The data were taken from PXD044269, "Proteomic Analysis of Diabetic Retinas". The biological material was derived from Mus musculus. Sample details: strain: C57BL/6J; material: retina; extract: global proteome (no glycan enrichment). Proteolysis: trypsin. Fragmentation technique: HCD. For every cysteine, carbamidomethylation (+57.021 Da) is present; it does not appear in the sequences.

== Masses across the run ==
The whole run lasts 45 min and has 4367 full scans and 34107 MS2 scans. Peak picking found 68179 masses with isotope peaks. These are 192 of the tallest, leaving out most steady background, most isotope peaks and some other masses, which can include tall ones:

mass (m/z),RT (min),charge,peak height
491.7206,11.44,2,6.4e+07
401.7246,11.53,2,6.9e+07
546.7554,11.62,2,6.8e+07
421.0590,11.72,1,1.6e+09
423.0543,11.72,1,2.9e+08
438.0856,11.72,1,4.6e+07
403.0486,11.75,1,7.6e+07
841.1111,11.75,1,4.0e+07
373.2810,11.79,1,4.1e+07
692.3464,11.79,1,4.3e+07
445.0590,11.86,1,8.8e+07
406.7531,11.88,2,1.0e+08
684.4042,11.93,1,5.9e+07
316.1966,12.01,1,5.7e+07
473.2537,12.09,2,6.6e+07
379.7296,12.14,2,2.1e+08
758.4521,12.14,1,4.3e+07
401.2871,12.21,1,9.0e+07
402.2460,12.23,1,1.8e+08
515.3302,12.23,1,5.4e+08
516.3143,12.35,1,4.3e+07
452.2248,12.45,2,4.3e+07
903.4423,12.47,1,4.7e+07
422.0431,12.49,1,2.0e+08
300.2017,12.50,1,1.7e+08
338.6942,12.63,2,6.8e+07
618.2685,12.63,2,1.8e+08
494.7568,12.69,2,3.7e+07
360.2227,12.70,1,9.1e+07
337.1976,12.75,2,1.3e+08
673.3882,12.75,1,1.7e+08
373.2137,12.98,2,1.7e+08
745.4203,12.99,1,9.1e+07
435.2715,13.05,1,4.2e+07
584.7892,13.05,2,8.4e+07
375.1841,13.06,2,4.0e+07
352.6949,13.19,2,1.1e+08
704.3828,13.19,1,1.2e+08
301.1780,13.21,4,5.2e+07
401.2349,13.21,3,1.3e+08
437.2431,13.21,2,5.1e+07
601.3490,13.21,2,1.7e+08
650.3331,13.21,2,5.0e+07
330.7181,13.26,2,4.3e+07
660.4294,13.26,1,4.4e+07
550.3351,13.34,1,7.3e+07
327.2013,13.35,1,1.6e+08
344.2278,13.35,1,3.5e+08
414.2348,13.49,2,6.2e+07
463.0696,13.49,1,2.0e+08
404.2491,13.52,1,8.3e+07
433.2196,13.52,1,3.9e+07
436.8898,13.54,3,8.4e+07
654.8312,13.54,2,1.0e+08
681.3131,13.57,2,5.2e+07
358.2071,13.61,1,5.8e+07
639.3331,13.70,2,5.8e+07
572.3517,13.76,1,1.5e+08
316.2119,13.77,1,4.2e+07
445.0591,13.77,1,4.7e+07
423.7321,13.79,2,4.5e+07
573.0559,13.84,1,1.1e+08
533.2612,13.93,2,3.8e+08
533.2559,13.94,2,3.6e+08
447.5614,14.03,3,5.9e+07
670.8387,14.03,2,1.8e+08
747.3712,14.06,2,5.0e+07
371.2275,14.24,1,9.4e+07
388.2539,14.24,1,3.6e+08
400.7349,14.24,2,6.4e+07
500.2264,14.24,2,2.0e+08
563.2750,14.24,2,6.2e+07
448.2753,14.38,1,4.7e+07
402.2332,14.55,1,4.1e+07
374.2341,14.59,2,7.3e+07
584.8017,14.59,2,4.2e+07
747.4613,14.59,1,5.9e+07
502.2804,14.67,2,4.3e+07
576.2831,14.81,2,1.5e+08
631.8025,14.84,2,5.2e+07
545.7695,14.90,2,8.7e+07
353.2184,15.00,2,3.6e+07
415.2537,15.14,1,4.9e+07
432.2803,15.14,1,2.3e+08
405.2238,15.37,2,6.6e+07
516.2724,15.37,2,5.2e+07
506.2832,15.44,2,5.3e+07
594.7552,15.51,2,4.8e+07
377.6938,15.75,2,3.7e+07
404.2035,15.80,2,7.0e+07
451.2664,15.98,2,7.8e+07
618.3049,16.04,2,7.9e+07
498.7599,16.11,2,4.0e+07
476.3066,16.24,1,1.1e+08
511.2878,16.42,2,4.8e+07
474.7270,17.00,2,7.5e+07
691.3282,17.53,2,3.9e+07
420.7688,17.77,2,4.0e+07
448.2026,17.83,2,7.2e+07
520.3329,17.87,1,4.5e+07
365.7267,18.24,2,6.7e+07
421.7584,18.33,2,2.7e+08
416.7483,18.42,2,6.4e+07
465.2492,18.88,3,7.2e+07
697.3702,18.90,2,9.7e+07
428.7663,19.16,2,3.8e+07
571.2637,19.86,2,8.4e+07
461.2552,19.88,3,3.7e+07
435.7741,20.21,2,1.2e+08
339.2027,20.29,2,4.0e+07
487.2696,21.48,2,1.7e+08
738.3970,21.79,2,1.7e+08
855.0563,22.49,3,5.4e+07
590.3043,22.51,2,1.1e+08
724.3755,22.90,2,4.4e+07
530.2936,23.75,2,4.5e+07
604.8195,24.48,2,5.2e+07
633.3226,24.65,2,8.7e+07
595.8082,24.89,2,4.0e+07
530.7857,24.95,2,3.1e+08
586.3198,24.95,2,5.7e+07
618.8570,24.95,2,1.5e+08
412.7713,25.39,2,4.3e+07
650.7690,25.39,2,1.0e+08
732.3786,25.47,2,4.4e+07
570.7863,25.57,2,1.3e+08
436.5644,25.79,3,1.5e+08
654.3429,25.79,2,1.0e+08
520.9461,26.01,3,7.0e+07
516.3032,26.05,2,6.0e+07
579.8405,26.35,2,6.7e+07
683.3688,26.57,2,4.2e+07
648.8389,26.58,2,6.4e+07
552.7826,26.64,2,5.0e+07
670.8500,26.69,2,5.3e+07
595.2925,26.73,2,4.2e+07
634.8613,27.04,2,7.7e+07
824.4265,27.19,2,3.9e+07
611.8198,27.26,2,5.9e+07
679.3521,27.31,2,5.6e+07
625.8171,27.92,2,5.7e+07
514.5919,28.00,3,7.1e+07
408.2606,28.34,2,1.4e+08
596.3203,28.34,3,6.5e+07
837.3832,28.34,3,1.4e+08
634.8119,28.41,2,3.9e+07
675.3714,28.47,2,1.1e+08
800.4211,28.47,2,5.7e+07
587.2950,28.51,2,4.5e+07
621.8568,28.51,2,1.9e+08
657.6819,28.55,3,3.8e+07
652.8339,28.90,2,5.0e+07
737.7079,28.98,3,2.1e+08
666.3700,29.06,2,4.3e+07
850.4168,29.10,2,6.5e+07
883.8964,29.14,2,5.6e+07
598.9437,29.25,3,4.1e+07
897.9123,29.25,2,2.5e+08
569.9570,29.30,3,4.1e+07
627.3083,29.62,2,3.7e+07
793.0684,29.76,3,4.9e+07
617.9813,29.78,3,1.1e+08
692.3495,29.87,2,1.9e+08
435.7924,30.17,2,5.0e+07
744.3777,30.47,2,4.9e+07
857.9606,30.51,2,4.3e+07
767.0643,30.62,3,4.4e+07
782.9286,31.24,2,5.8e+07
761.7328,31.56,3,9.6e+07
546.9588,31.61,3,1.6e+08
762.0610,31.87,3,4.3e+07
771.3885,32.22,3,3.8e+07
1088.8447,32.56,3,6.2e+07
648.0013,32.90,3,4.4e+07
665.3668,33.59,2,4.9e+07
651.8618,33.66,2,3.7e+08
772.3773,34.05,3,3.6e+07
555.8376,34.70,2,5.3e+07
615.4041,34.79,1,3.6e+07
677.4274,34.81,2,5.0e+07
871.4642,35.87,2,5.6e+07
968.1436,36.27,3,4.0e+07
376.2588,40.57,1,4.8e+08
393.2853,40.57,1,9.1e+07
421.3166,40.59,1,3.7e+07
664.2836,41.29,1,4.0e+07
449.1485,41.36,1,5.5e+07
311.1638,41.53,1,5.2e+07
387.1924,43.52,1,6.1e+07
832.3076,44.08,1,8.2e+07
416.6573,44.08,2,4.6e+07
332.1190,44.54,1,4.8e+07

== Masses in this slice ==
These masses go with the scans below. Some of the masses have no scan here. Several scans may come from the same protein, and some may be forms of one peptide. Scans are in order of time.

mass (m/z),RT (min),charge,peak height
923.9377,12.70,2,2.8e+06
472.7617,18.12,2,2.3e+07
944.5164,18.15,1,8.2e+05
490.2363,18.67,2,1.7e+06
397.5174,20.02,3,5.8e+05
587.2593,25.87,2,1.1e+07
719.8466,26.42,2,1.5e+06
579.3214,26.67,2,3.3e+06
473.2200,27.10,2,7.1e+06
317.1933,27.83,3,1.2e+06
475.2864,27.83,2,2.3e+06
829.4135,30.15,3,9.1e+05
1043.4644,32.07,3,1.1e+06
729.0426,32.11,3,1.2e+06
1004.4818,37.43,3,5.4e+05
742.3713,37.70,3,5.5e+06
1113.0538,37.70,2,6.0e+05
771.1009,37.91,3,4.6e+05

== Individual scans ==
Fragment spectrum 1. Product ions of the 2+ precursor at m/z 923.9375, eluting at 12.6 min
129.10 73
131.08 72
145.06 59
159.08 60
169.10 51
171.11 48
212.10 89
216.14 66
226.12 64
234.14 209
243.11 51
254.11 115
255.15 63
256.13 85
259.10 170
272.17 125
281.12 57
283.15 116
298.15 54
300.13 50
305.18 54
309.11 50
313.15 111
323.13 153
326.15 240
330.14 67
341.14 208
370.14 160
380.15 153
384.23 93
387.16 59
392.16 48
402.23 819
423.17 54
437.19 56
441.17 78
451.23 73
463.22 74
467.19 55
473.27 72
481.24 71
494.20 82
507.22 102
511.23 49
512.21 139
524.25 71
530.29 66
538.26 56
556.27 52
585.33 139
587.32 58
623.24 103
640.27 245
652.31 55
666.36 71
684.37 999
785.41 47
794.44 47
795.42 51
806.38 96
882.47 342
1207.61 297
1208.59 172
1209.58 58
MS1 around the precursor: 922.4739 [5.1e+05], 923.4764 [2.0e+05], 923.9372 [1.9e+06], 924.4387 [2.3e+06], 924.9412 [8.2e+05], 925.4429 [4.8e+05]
Peak annotations: [(234.14, "y2 +SK"), (305.18, "y3 +A"), (402.23, "y4 +P"), (473.27, "y5 +A"), (530.29, "y6 +G"), (587.32, "y7 +G"), (684.37, "y8 +P"), (785.41, "y9 +T"), (882.47, "y10 +P"), (1207.61, "y14"), (254.11, "b3 +(pyro)-QAA"), (341.14, "b4 +S"), (512.21, "b6 +GN"), (640.27, "b7 +Q"), (129.10, "y1-H2O"), (216.14, "y2-H2O"), (384.23, "y4-H2O"), (666.36, "y8-H2O"), (323.13, "b4-H2O"), (380.15, "b5-H2O"), (494.20, "b6-H2O"), (623.24, "b7-NH3"), (313.15, "a4"), (131.08, "int. AS-CO"), (145.06, "int. SG"), (159.08, "int. AS"), (169.10, "int. AP"), (212.10, "int. NP"), (243.11, "int. NQ"), (256.13, "int. TPG"), (259.10, "int. SGN"), (300.13, "int. GNQ"), (326.15, "int. PGGN"), (330.14, "int. ASGN"), (387.16, "int. SGNQ"), (451.23, "int. PGGAPA"), (481.24, "int. PTPGGA"), (524.25, "int. PGGNPT")]
Suggested sequence: (pyro)-QAASGNQPGGNPTPGGAPASK (0.99)
Source protein: a variant or close relative of Rod cGMP-specific 3',5'-cyclic phosphodiesterase subunit alpha (Pde6a, P27664)

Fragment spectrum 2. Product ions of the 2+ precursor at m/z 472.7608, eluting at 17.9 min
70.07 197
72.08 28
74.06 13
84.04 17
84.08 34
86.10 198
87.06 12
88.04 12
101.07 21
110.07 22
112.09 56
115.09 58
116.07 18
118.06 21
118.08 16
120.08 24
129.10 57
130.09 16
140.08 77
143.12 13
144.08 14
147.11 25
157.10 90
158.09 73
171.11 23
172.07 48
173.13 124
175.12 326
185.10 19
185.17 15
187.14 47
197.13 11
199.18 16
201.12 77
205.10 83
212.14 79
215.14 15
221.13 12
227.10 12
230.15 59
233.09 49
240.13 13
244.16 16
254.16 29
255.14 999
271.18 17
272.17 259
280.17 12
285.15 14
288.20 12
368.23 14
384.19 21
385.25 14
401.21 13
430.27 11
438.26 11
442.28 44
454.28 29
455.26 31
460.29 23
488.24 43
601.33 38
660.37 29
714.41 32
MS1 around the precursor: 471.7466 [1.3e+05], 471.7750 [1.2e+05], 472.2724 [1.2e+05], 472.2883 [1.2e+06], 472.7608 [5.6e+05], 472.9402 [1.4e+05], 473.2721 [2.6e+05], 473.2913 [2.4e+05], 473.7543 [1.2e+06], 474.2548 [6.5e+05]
Peak annotations: [(175.12, "y1 +R"), (460.29, "y4 +LAT"), (660.37, "y6 +AE"), (172.07, "b2 +NG"), (285.15, "b3 +I"), (158.09, "y1-NH3"), (442.28, "y4-H2O"), (87.06, "a1"), (144.08, "a2"), (74.06, "T immonium"), (84.04, "E-H2O immonium"), (86.10, "L/I immonium"), (112.09, "R-NH3 immonium")]
Suggested sequence: NGIAELATR (0.95)
Source protein: Rod cGMP-specific 3',5'-cyclic phosphodiesterase subunit alpha (Pde6a, P27664) (or a close relative)
Probable second peptide in the scan: TMIISPER, charge 2, m/z 473.75; its peaks: b2 233.09, y3 401.21, y4 488.24, y5 601.33, y6 714.41

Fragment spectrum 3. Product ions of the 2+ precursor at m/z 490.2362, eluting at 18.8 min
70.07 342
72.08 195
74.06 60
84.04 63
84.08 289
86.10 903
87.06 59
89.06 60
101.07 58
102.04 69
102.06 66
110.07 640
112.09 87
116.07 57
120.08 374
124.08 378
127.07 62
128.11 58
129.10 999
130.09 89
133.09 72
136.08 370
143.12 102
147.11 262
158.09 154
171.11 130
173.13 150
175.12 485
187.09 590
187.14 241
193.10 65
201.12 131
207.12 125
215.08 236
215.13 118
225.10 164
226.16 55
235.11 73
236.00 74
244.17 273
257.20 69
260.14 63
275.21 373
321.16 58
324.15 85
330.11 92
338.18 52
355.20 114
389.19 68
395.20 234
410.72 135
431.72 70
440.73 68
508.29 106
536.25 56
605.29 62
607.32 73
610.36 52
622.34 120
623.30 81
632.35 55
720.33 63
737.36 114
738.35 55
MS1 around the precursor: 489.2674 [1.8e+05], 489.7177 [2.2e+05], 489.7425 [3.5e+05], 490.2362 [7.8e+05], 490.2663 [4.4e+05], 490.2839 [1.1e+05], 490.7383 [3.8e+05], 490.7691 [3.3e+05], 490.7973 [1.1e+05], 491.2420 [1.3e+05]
Peak annotations: [(175.12, "y1 +R"), (338.18, "y2 +Y"), (395.20, "y3 +G"), (508.29, "y4 +L"), (622.34, "y5 +N"), (158.09, "y1-NH3"), (321.16, "y2-NH3"), (86.10, "L/I immonium"), (87.06, "N immonium"), (112.09, "R-NH3 immonium"), (136.08, "Y immonium")]
Suggested sequence: M(ox)LD(-h2o)NLGYR (0.50)
Source protein: Alpha-adducin (Add1, Q9QYC0) (or a close relative), if the peptide is right

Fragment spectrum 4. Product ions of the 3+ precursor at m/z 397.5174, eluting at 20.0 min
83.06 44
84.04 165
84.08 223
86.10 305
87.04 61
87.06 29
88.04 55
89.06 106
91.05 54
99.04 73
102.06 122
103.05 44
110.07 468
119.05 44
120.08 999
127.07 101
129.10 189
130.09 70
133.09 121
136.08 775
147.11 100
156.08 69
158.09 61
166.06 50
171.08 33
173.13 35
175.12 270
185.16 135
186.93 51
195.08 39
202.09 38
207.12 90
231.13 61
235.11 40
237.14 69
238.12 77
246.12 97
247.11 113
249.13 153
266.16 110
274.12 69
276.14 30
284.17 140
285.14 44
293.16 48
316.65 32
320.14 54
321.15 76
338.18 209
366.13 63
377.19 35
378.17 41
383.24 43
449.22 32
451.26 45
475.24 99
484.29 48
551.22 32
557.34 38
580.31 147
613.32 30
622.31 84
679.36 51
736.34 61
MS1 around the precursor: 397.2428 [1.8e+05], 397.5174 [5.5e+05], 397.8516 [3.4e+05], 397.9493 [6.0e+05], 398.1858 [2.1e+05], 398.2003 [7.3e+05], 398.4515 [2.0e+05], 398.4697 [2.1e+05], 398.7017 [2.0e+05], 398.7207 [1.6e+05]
Peak annotations: [(175.12, "y1 +R"), (338.18, "y2 +Y"), (475.24, "y3 +H"), (238.12, "y3 2+"), (622.31, "y4 +F"), (246.12, "y5 3+ +N"), (158.09, "y1-NH3"), (321.15, "y2-NH3"), (274.12, "b2-H2O"), (551.22, "b4-H2O"), (84.04, "Q-NH3 immonium"), (87.06, "N immonium"), (110.07, "H immonium"), (120.08, "F immonium"), (136.08, "Y immonium")]
Suggested sequence: QYYNFHYR (0.99)
Source protein: Rod cGMP-specific 3',5'-cyclic phosphodiesterase subunit alpha (Pde6a, P27664)

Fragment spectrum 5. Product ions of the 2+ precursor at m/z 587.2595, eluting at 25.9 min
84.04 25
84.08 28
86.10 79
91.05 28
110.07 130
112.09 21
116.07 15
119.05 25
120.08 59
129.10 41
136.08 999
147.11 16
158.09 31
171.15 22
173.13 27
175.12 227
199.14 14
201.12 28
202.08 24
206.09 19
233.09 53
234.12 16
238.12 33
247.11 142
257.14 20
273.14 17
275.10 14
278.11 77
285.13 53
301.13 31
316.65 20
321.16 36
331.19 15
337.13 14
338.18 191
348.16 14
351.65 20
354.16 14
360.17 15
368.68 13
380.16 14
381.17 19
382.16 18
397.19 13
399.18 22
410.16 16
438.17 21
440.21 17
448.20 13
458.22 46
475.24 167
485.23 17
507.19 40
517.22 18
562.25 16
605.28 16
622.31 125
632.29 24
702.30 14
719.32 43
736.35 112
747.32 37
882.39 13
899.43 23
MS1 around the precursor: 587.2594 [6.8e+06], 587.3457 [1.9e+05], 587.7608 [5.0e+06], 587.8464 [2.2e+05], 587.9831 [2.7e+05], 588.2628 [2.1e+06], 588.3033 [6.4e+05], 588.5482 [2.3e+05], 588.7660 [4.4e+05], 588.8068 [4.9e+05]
Compared with scan 4, this peptide measures about 17.03 Da lighter. The peaks in common include that scan's y1, y2, y3 and y4.
Peak annotations: [(175.12, "y1 +R"), (338.18, "y2 +Y"), (475.24, "y3 +H"), (622.31, "y4 +F"), (736.35, "y5 +N"), (368.68, "y5 2+"), (275.10, "b2 +(pyro)-QY"), (438.17, "b3 +Y"), (158.09, "y1-NH3"), (321.16, "y2-NH3"), (458.22, "y3-NH3"), (605.28, "y4-NH3"), (719.32, "y5-NH3"), (360.17, "y5-NH3 2+"), (882.39, "y6-NH3"), (410.16, "b6-NH3 2+"), (84.04, "a1"), (247.11, "a2"), (257.14, "int. FH-CO"), (273.14, "int. HY-CO"), (278.11, "int. YN"), (285.13, "int. FH"), (301.13, "int. HY"), (399.18, "int. NFH"), (448.20, "int. FHY"), (110.07, "H immonium"), (112.09, "R-NH3 immonium"), (120.08, "F immonium"), (136.08, "Y immonium")]
Suggested sequence: (pyro)-QYYNFHYR (0.99)
Source protein: Rod cGMP-specific 3',5'-cyclic phosphodiesterase subunit alpha (Pde6a, P27664)

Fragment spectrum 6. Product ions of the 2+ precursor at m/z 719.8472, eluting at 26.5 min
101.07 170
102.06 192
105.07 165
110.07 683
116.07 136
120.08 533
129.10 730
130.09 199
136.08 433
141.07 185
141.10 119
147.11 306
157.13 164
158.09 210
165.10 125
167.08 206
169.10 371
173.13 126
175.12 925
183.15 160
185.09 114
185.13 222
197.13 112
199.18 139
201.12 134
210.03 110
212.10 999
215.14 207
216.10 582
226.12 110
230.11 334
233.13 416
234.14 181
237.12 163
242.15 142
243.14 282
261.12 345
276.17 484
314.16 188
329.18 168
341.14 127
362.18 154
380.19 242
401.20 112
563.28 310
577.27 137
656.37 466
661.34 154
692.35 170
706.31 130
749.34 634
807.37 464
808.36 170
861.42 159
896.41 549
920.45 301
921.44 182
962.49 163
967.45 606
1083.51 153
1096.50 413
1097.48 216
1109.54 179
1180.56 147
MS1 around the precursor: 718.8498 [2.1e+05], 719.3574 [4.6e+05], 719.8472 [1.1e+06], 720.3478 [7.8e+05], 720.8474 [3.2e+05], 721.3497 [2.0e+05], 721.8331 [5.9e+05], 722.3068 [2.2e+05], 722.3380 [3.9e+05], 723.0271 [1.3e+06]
Peak annotations: [(175.12, "y1 +R"), (276.17, "y2 +T"), (563.28, "y5 +SAE"), (749.34, "y7 +GE"), (896.41, "y8 +F"), (967.45, "y9 +A"), (1096.50, "y10 +E"), (230.11, "b3 +ASA"), (158.09, "y1-NH3"), (141.07, "b2-H2O"), (212.10, "b3-H2O"), (102.06, "E immonium"), (120.08, "F immonium")]
Suggested sequence: ASALEAFGESAETR (0.99)
Source protein: Tubulin-specific chaperone D (Tbcd, Q8BYA0)

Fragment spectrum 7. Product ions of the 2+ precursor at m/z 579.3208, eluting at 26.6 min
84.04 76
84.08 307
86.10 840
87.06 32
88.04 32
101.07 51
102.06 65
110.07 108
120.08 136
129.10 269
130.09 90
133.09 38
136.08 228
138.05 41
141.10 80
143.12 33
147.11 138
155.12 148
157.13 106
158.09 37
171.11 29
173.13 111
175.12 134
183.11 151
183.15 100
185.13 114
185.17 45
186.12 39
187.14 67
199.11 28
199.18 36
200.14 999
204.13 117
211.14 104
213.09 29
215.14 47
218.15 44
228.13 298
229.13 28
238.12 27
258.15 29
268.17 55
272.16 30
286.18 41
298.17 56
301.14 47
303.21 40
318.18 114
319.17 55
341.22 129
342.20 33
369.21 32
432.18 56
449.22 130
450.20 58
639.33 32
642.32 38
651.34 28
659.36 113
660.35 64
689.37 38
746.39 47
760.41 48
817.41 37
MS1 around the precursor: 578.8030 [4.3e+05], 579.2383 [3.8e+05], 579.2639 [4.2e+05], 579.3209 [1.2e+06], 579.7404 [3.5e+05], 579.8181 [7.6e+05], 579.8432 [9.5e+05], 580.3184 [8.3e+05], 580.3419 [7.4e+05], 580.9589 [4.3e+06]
Peak annotations: [(147.11, "y1 +K"), (204.13, "y2 +G"), (318.18, "y3 +N"), (449.22, "y4 +M"), (659.36, "y6 +PI"), (746.39, "y7 +S"), (228.13, "b2 +NI"), (341.22, "b3 +L"), (129.10, "y1-H2O"), (130.09, "y1-NH3"), (186.12, "y2-H2O"), (642.32, "y6-NH3"), (87.06, "a1"), (200.14, "a2"), (157.13, "int. LA-CO"), (183.15, "int. PI-CO"), (185.13, "int. LA"), (211.14, "int. PI"), (272.16, "int. LAS"), (84.08, "K-NH3 immonium"), (86.10, "L/I immonium")]
Suggested sequence: NILASPIMNGK (0.99)
Source protein: Rod cGMP-specific 3',5'-cyclic phosphodiesterase subunit alpha (Pde6a, P27664)

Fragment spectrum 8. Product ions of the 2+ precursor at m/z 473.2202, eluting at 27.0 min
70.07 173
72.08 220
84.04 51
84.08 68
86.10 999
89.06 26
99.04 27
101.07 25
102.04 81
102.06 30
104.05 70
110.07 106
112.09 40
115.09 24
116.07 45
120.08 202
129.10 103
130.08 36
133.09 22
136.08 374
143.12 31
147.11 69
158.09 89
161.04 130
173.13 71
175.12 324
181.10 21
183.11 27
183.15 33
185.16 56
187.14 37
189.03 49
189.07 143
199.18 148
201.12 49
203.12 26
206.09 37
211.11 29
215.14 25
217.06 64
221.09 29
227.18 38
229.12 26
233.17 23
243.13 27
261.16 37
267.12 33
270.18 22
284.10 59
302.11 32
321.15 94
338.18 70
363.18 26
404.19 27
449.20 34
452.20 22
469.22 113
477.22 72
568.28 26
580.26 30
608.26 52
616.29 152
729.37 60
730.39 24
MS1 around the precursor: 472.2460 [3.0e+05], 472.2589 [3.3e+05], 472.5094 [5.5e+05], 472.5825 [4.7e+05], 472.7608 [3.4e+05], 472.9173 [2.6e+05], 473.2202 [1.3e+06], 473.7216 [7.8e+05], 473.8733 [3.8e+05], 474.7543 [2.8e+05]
Peak annotations: [(175.12, "y1 +R"), (338.18, "y2 +Y"), (469.22, "y3 +M"), (616.29, "y4 +F"), (729.37, "y5 +L"), (217.06, "b2 +M(ox)S(-h2o)"), (477.22, "b4 +LF"), (608.26, "b5 +M"), (158.09, "y1-NH3"), (321.15, "y2-NH3"), (452.20, "y3-NH3"), (189.07, "a2"), (580.26, "a5"), (183.11, "int. S(-h2o)L"), (233.17, "int. LF-CO"), (261.16, "int. LF"), (86.10, "L/I immonium"), (104.05, "M immonium"), (112.09, "R-NH3 immonium"), (120.08, "F immonium"), (136.08, "Y immonium")]
Suggested sequence: M(ox)S(-h2o)LFMYR (0.90)
Source protein: Rod cGMP-specific 3',5'-cyclic phosphodiesterase subunit alpha (Pde6a, P27664)

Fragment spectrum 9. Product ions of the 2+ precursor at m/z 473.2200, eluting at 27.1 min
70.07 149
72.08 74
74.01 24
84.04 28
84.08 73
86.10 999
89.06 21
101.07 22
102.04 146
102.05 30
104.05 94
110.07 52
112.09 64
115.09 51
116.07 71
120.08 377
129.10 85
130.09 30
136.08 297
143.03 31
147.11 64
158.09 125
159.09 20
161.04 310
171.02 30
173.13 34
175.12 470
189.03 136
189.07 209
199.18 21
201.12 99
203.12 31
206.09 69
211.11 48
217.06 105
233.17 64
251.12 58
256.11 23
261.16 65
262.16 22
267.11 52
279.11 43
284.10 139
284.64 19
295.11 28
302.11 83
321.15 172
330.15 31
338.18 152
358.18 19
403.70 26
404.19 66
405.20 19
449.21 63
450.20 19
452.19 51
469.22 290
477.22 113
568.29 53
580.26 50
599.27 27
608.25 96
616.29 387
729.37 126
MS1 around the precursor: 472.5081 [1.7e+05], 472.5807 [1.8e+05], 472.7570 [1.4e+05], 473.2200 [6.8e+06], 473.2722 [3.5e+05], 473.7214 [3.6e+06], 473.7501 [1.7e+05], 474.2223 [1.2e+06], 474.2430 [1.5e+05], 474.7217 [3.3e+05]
The same precursor as scan 8 and at about the same time. Recurring here: that scan's b2, b4, b5, y1, y2, y3, y4 and y5.
Peak annotations: [(175.12, "y1 +R"), (338.18, "y2 +Y"), (469.22, "y3 +M"), (616.29, "y4 +F"), (729.37, "y5 +L"), (217.06, "b2 +M(ox)S(-h2o)"), (330.15, "b3 +L"), (477.22, "b4 +F"), (608.25, "b5 +M"), (158.09, "y1-NH3"), (321.15, "y2-NH3"), (452.19, "y3-NH3"), (599.27, "y4-NH3"), (189.07, "a2"), (580.26, "a5"), (251.12, "int. FM-CO"), (261.16, "int. LF"), (279.11, "int. FM"), (295.11, "int. MY"), (86.10, "L/I immonium"), (104.05, "M immonium"), (112.09, "R-NH3 immonium"), (120.08, "F immonium"), (136.08, "Y immonium")]
Suggested sequence: M(ox)S(-h2o)LFMYR (0.90)
Source protein: Rod cGMP-specific 3',5'-cyclic phosphodiesterase subunit alpha (Pde6a, P27664)

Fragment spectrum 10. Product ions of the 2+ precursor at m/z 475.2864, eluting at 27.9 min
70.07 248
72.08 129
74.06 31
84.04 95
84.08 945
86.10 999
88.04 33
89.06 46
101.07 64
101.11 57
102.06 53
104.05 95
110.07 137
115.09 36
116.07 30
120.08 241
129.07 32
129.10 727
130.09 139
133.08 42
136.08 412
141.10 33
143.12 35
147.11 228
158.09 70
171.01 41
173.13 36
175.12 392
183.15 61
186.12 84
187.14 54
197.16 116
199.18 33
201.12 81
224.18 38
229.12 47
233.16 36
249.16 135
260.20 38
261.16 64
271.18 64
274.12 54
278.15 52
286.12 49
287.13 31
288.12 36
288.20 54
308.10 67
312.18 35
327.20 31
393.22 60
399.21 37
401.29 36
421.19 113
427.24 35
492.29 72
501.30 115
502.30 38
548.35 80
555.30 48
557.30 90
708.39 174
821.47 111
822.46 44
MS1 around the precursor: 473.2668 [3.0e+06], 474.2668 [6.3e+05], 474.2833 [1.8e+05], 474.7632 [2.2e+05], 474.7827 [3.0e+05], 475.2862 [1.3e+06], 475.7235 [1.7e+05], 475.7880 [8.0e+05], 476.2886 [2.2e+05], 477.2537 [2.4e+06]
Peak annotations: [(175.12, "y1 +R"), (288.20, "y2 +L"), (401.29, "y3 +L"), (548.35, "y4 +F"), (708.39, "y5 +C"), (821.47, "y6 +L"), (158.09, "y1-NH3"), (271.18, "y2-NH3"), (224.18, "b2-H2O"), (101.11, "a1"), (421.19, "int. LCF"), (84.08, "K-NH3 immonium"), (86.10, "L/I immonium"), (120.08, "F immonium")]
Suggested sequence: KLCFLLR (0.99)
Source protein: Rod cGMP-specific 3',5'-cyclic phosphodiesterase subunit alpha (Pde6a, P27664)

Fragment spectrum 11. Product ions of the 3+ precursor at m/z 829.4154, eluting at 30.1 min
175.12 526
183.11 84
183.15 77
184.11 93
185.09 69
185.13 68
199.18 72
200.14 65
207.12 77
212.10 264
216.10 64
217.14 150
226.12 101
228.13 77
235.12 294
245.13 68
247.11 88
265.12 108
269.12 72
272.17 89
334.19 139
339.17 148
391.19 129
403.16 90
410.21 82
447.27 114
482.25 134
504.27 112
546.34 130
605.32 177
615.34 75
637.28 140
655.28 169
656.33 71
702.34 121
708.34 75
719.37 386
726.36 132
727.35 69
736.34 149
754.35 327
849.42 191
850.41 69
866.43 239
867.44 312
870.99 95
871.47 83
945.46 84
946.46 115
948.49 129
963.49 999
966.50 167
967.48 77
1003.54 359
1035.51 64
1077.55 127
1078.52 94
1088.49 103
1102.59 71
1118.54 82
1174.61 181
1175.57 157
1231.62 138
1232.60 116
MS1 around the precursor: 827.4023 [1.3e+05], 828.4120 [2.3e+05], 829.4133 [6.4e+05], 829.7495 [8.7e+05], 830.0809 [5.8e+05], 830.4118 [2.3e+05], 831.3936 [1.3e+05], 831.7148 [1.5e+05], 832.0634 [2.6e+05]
Peak annotations: [(175.12, "y1 +R"), (391.19, "y3 +TD"), (504.27, "y4 +L"), (605.32, "y5 +T"), (719.37, "y6 +N"), (866.43, "y7 +F"), (963.49, "y8 +P"), (482.25, "y8 2+"), (1174.61, "y10 +PN"), (1231.62, "y11 +G"), (655.28, "b5"), (754.35, "b6 +V"), (867.44, "b7 +I"), (966.50, "b8 +V"), (702.34, "y6-NH3"), (946.46, "y8-NH3"), (708.34, "y13-H2O 2+"), (403.16, "b3-H2O"), (637.28, "b5-H2O"), (736.34, "b6-H2O"), (849.42, "b7-H2O"), (850.41, "b7-NH3"), (948.49, "b8-H2O"), (1035.51, "b9-H2O"), (265.12, "a2"), (184.11, "int. PN-CO"), (207.12, "int. PH-CO"), (212.10, "int. PN"), (216.10, "int. NT"), (226.12, "int. QP"), (235.12, "int. PH"), (269.12, "int. GPN"), (334.19, "int. PHV"), (447.27, "int. PHVI"), (546.34, "int. PHVIV")]
Suggested sequence: EYQPHVIVSTTGPNPFNTLTDR (0.99)
Source protein: Alpha-adducin (Add1, Q9QYC0)

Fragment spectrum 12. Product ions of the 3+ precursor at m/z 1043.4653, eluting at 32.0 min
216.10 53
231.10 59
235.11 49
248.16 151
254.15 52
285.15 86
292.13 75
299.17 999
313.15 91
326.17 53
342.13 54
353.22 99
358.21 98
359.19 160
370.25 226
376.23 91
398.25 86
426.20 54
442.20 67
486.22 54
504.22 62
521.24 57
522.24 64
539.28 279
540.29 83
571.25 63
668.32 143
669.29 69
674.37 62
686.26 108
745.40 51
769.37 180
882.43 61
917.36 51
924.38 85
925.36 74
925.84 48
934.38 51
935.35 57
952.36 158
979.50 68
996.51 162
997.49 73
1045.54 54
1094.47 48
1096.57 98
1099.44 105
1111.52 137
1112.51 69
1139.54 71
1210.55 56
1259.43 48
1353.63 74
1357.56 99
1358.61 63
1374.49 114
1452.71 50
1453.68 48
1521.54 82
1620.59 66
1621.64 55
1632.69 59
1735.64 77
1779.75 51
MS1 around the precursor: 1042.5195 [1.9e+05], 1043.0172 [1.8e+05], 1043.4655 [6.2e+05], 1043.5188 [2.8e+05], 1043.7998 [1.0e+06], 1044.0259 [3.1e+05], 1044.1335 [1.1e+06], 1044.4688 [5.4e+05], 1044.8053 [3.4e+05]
Peak annotations: [(248.16, "y2 +TK"), (376.23, "y3 +Q"), (539.28, "y4 +Y"), (668.32, "y5 +E"), (769.37, "y6 +T"), (996.51, "y8 +NL"), (1111.52, "y9 +D"), (1632.69, "y13"), (299.17, "b3 +IAN"), (358.21, "y3-H2O"), (359.19, "y3-NH3"), (1357.56, "y22-NH3 2+"), (216.10, "int. NT"), (231.10, "int. TE"), (285.15, "int. ANV"), (292.13, "int. YQ"), (313.15, "int. PNT"), (686.26, "int. PNTEED")]
Suggested sequence: IANVPNTEEDEHFCDFVDNLTEYQTK (0.90)
Source protein: Rod cGMP-specific 3',5'-cyclic phosphodiesterase subunit alpha (Pde6a, P27664)

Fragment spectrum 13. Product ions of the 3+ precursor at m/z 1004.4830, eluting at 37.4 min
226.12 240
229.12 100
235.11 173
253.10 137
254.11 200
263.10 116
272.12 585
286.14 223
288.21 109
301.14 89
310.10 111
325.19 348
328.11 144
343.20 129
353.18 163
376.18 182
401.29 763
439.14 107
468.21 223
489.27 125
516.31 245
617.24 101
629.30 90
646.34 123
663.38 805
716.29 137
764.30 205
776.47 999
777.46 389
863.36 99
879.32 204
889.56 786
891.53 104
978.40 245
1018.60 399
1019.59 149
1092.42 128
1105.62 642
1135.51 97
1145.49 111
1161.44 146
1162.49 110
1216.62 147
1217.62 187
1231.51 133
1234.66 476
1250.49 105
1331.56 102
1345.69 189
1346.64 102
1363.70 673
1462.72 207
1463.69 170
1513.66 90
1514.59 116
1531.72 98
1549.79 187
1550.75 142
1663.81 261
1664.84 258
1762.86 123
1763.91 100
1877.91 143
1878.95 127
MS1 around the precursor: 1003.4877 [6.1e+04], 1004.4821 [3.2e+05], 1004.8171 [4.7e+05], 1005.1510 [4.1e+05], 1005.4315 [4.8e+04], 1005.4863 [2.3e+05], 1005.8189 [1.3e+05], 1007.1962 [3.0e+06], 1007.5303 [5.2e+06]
Peak annotations: [(288.21, "y2 +LR"), (401.29, "y3 +L"), (516.31, "y4 +D"), (663.38, "y5 +F"), (776.47, "y6 +I"), (889.56, "y7 +I"), (1018.60, "y8 +E"), (1105.62, "y9 +S"), (1234.66, "y10 +E"), (1363.70, "y11 +E"), (1549.79, "y13 +SV"), (272.12, "b3 +EAA"), (1217.62, "y10-NH3"), (1345.69, "y11-H2O"), (254.11, "b3-H2O"), (353.18, "b4-H2O"), (468.21, "b5-H2O"), (1231.51, "b11-H2O"), (1331.56, "b12-NH3"), (229.12, "int. VE"), (235.11, "int. FS"), (286.14, "int. AVD"), (376.18, "int. IFD"), (489.27, "int. IIFD")]
Suggested sequence: EAAVDFSNYHDVNSVEESEIIFDLLR (0.90)
Source protein: Rod cGMP-specific 3',5'-cyclic phosphodiesterase subunit alpha (Pde6a, P27664)

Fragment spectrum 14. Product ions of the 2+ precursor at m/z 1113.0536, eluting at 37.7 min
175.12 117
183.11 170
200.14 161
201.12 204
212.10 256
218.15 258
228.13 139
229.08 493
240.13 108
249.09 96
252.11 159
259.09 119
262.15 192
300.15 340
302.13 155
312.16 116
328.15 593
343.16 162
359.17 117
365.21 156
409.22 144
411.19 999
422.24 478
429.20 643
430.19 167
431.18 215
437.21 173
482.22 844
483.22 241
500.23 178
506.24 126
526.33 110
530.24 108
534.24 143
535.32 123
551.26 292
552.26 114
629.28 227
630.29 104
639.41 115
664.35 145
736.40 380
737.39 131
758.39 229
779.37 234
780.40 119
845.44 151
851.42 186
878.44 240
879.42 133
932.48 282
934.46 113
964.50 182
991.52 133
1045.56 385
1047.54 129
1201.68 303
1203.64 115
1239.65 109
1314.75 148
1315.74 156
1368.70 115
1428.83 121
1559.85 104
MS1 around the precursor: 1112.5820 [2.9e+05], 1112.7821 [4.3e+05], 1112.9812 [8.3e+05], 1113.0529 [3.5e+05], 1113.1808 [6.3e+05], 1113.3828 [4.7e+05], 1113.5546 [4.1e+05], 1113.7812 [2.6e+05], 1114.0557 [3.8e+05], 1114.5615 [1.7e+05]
Peak annotations: [(218.15, "y2 +AK"), (365.21, "y3 +F"), (422.24, "y4 +G"), (535.32, "y5 +I"), (736.40, "y7 +SN"), (851.42, "y8 +D"), (964.50, "y9 +L"), (1239.65, "y11 +KF"), (1368.70, "y12 +E"), (229.08, "b2 +(ac)-GE"), (328.15, "b3 +V"), (429.20, "b4 +T"), (500.23, "b5 +A"), (629.28, "b6 +E"), (200.14, "y2-H2O"), (201.12, "y2-NH3"), (411.19, "b4-H2O"), (482.22, "b5-H2O"), (300.15, "a3"), (228.13, "int. NI"), (259.09, "int. EE"), (302.13, "int. TAE"), (430.19, "int. LDSN")]
Suggested sequence: (ac)-GEVTAEEVEKFLDSNIGFAK (0.99)
Source protein: Rod cGMP-specific 3',5'-cyclic phosphodiesterase subunit alpha (Pde6a, P27664)

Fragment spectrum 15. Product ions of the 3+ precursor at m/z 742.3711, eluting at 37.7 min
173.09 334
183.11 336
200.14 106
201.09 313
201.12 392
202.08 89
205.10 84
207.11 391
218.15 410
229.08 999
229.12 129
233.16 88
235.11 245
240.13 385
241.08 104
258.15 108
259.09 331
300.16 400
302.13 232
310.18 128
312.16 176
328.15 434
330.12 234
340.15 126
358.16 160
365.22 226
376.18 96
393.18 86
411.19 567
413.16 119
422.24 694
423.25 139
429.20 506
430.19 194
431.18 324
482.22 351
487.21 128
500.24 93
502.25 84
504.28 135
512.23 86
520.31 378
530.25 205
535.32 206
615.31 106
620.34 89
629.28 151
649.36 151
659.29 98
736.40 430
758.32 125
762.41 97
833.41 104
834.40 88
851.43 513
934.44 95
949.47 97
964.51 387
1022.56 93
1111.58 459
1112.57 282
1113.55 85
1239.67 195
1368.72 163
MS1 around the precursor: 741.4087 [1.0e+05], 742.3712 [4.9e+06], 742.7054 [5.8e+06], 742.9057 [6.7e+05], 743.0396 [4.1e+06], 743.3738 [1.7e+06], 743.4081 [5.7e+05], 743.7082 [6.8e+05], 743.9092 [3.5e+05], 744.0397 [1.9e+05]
Same neutral mass as scan 14, at another charge and at about the same time. The peaks in common include that scan's y2, y4, y5, y7, y8, y9, y11 and y12.
Peak annotations: [(218.15, "y2 +AK"), (365.22, "y3 +F"), (183.11, "y3 2+"), (422.24, "y4 +G"), (535.32, "y5 +I"), (649.36, "y6 +N"), (736.40, "y7 +S"), (851.43, "y8 +D"), (964.51, "y9 +L"), (1111.58, "y10 +F"), (1239.67, "y11 +K"), (620.34, "y11 2+"), (1368.72, "y12 +E"), (949.47, "y17 2+"), (229.08, "b2 +(ac)-GE"), (328.15, "b3 +V"), (429.20, "b4 +T"), (500.24, "b5 +A"), (629.28, "b6 +E"), (758.32, "b7 +E"), (200.14, "y2-H2O"), (201.12, "y2-NH3"), (833.41, "y8-H2O"), (834.40, "y8-NH3"), (411.19, "b4-H2O"), (482.22, "b5-H2O"), (201.09, "a2"), (300.16, "a3"), (173.09, "int. TA"), (202.08, "int. SN"), (205.10, "int. GF"), (229.12, "int. EV"), (241.08, "int. EE-H2O"), (259.09, "int. EE"), (302.13, "int. TAE"), (376.18, "int. FLD"), (430.19, "int. LDSN"), (431.18, "int. TAEE"), (504.28, "int. VEKF")]
Suggested sequence: (ac)-GEVTAEEVEKFLDSNIGFAK (0.99)
Source protein: Rod cGMP-specific 3',5'-cyclic phosphodiesterase subunit alpha (Pde6a, P27664)

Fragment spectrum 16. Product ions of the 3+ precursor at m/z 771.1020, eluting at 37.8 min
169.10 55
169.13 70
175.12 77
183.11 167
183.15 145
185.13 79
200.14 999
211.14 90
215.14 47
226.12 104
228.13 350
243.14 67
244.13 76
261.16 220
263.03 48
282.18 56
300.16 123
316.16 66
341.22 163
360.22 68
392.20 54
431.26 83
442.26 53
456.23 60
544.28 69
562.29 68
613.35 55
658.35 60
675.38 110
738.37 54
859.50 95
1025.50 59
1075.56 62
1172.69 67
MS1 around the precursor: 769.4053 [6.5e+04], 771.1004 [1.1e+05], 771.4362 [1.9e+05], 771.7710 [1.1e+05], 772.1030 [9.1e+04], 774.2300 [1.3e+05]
Peak annotations: [(261.16, "y2 +NK"), (360.22, "y3 +V"), (431.26, "y4 +A"), (562.29, "y5 +M"), (675.38, "y6 +I"), (859.50, "y8 +AI"), (1172.69, "y11 +DVV"), (228.13, "b2 +NI"), (341.22, "b3 +L"), (243.14, "y2-H2O"), (244.13, "y2-NH3"), (200.14, "a2"), (183.15, "int. PI-CO"), (185.13, "int. LA"), (211.14, "int. PI"), (456.23, "int. PIMN")]
Suggested sequence: NILASPIMNGKDVVAIIMAVNK (0.90)
Source protein: Rod cGMP-specific 3',5'-cyclic phosphodiesterase subunit alpha (Pde6a, P27664)

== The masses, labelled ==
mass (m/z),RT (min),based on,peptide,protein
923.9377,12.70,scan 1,(pyro)-QAASGNQPGGNPTPGGAPASK,a variant or close relative of Pde6a
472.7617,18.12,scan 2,NGIAELATR,Pde6a (or a close relative)
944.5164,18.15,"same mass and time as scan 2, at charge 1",NGIAELATR,Pde6a (or a close relative)
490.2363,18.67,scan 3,M(ox)LD(-h2o)NLGYR (only a guess),"Add1 (or a close relative), if the peptide is right"
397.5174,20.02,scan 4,QYYNFHYR,Pde6a
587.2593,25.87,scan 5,(pyro)-QYYNFHYR,Pde6a
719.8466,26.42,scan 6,ASALEAFGESAETR,Tbcd
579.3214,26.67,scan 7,NILASPIMNGK,Pde6a
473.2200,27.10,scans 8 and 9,M(ox)S(-h2o)LFMYR,Pde6a
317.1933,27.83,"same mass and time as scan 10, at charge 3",KLCFLLR,Pde6a
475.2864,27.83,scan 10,KLCFLLR,Pde6a
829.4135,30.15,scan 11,EYQPHVIVSTTGPNPFNTLTDR,Add1
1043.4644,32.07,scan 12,IANVPNTEEDEHFCDFVDNLTEYQTK,Pde6a
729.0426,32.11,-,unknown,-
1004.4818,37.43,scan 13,EAAVDFSNYHDVNSVEESEIIFDLLR,Pde6a
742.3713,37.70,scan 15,(ac)-GEVTAEEVEKFLDSNIGFAK,Pde6a
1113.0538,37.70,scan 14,(ac)-GEVTAEEVEKFLDSNIGFAK,Pde6a
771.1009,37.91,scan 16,NILASPIMNGKDVVAIIMAVNK,Pde6a

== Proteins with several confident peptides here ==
- Scans 1, 2, 4, 5, 7, 8, 9, 10, 12, 13, 14, 15 and 16: 10 peptides of Rod cGMP-specific 3',5'-cyclic phosphodiesterase subunit alpha (Pde6a, P27664) or of its close relatives.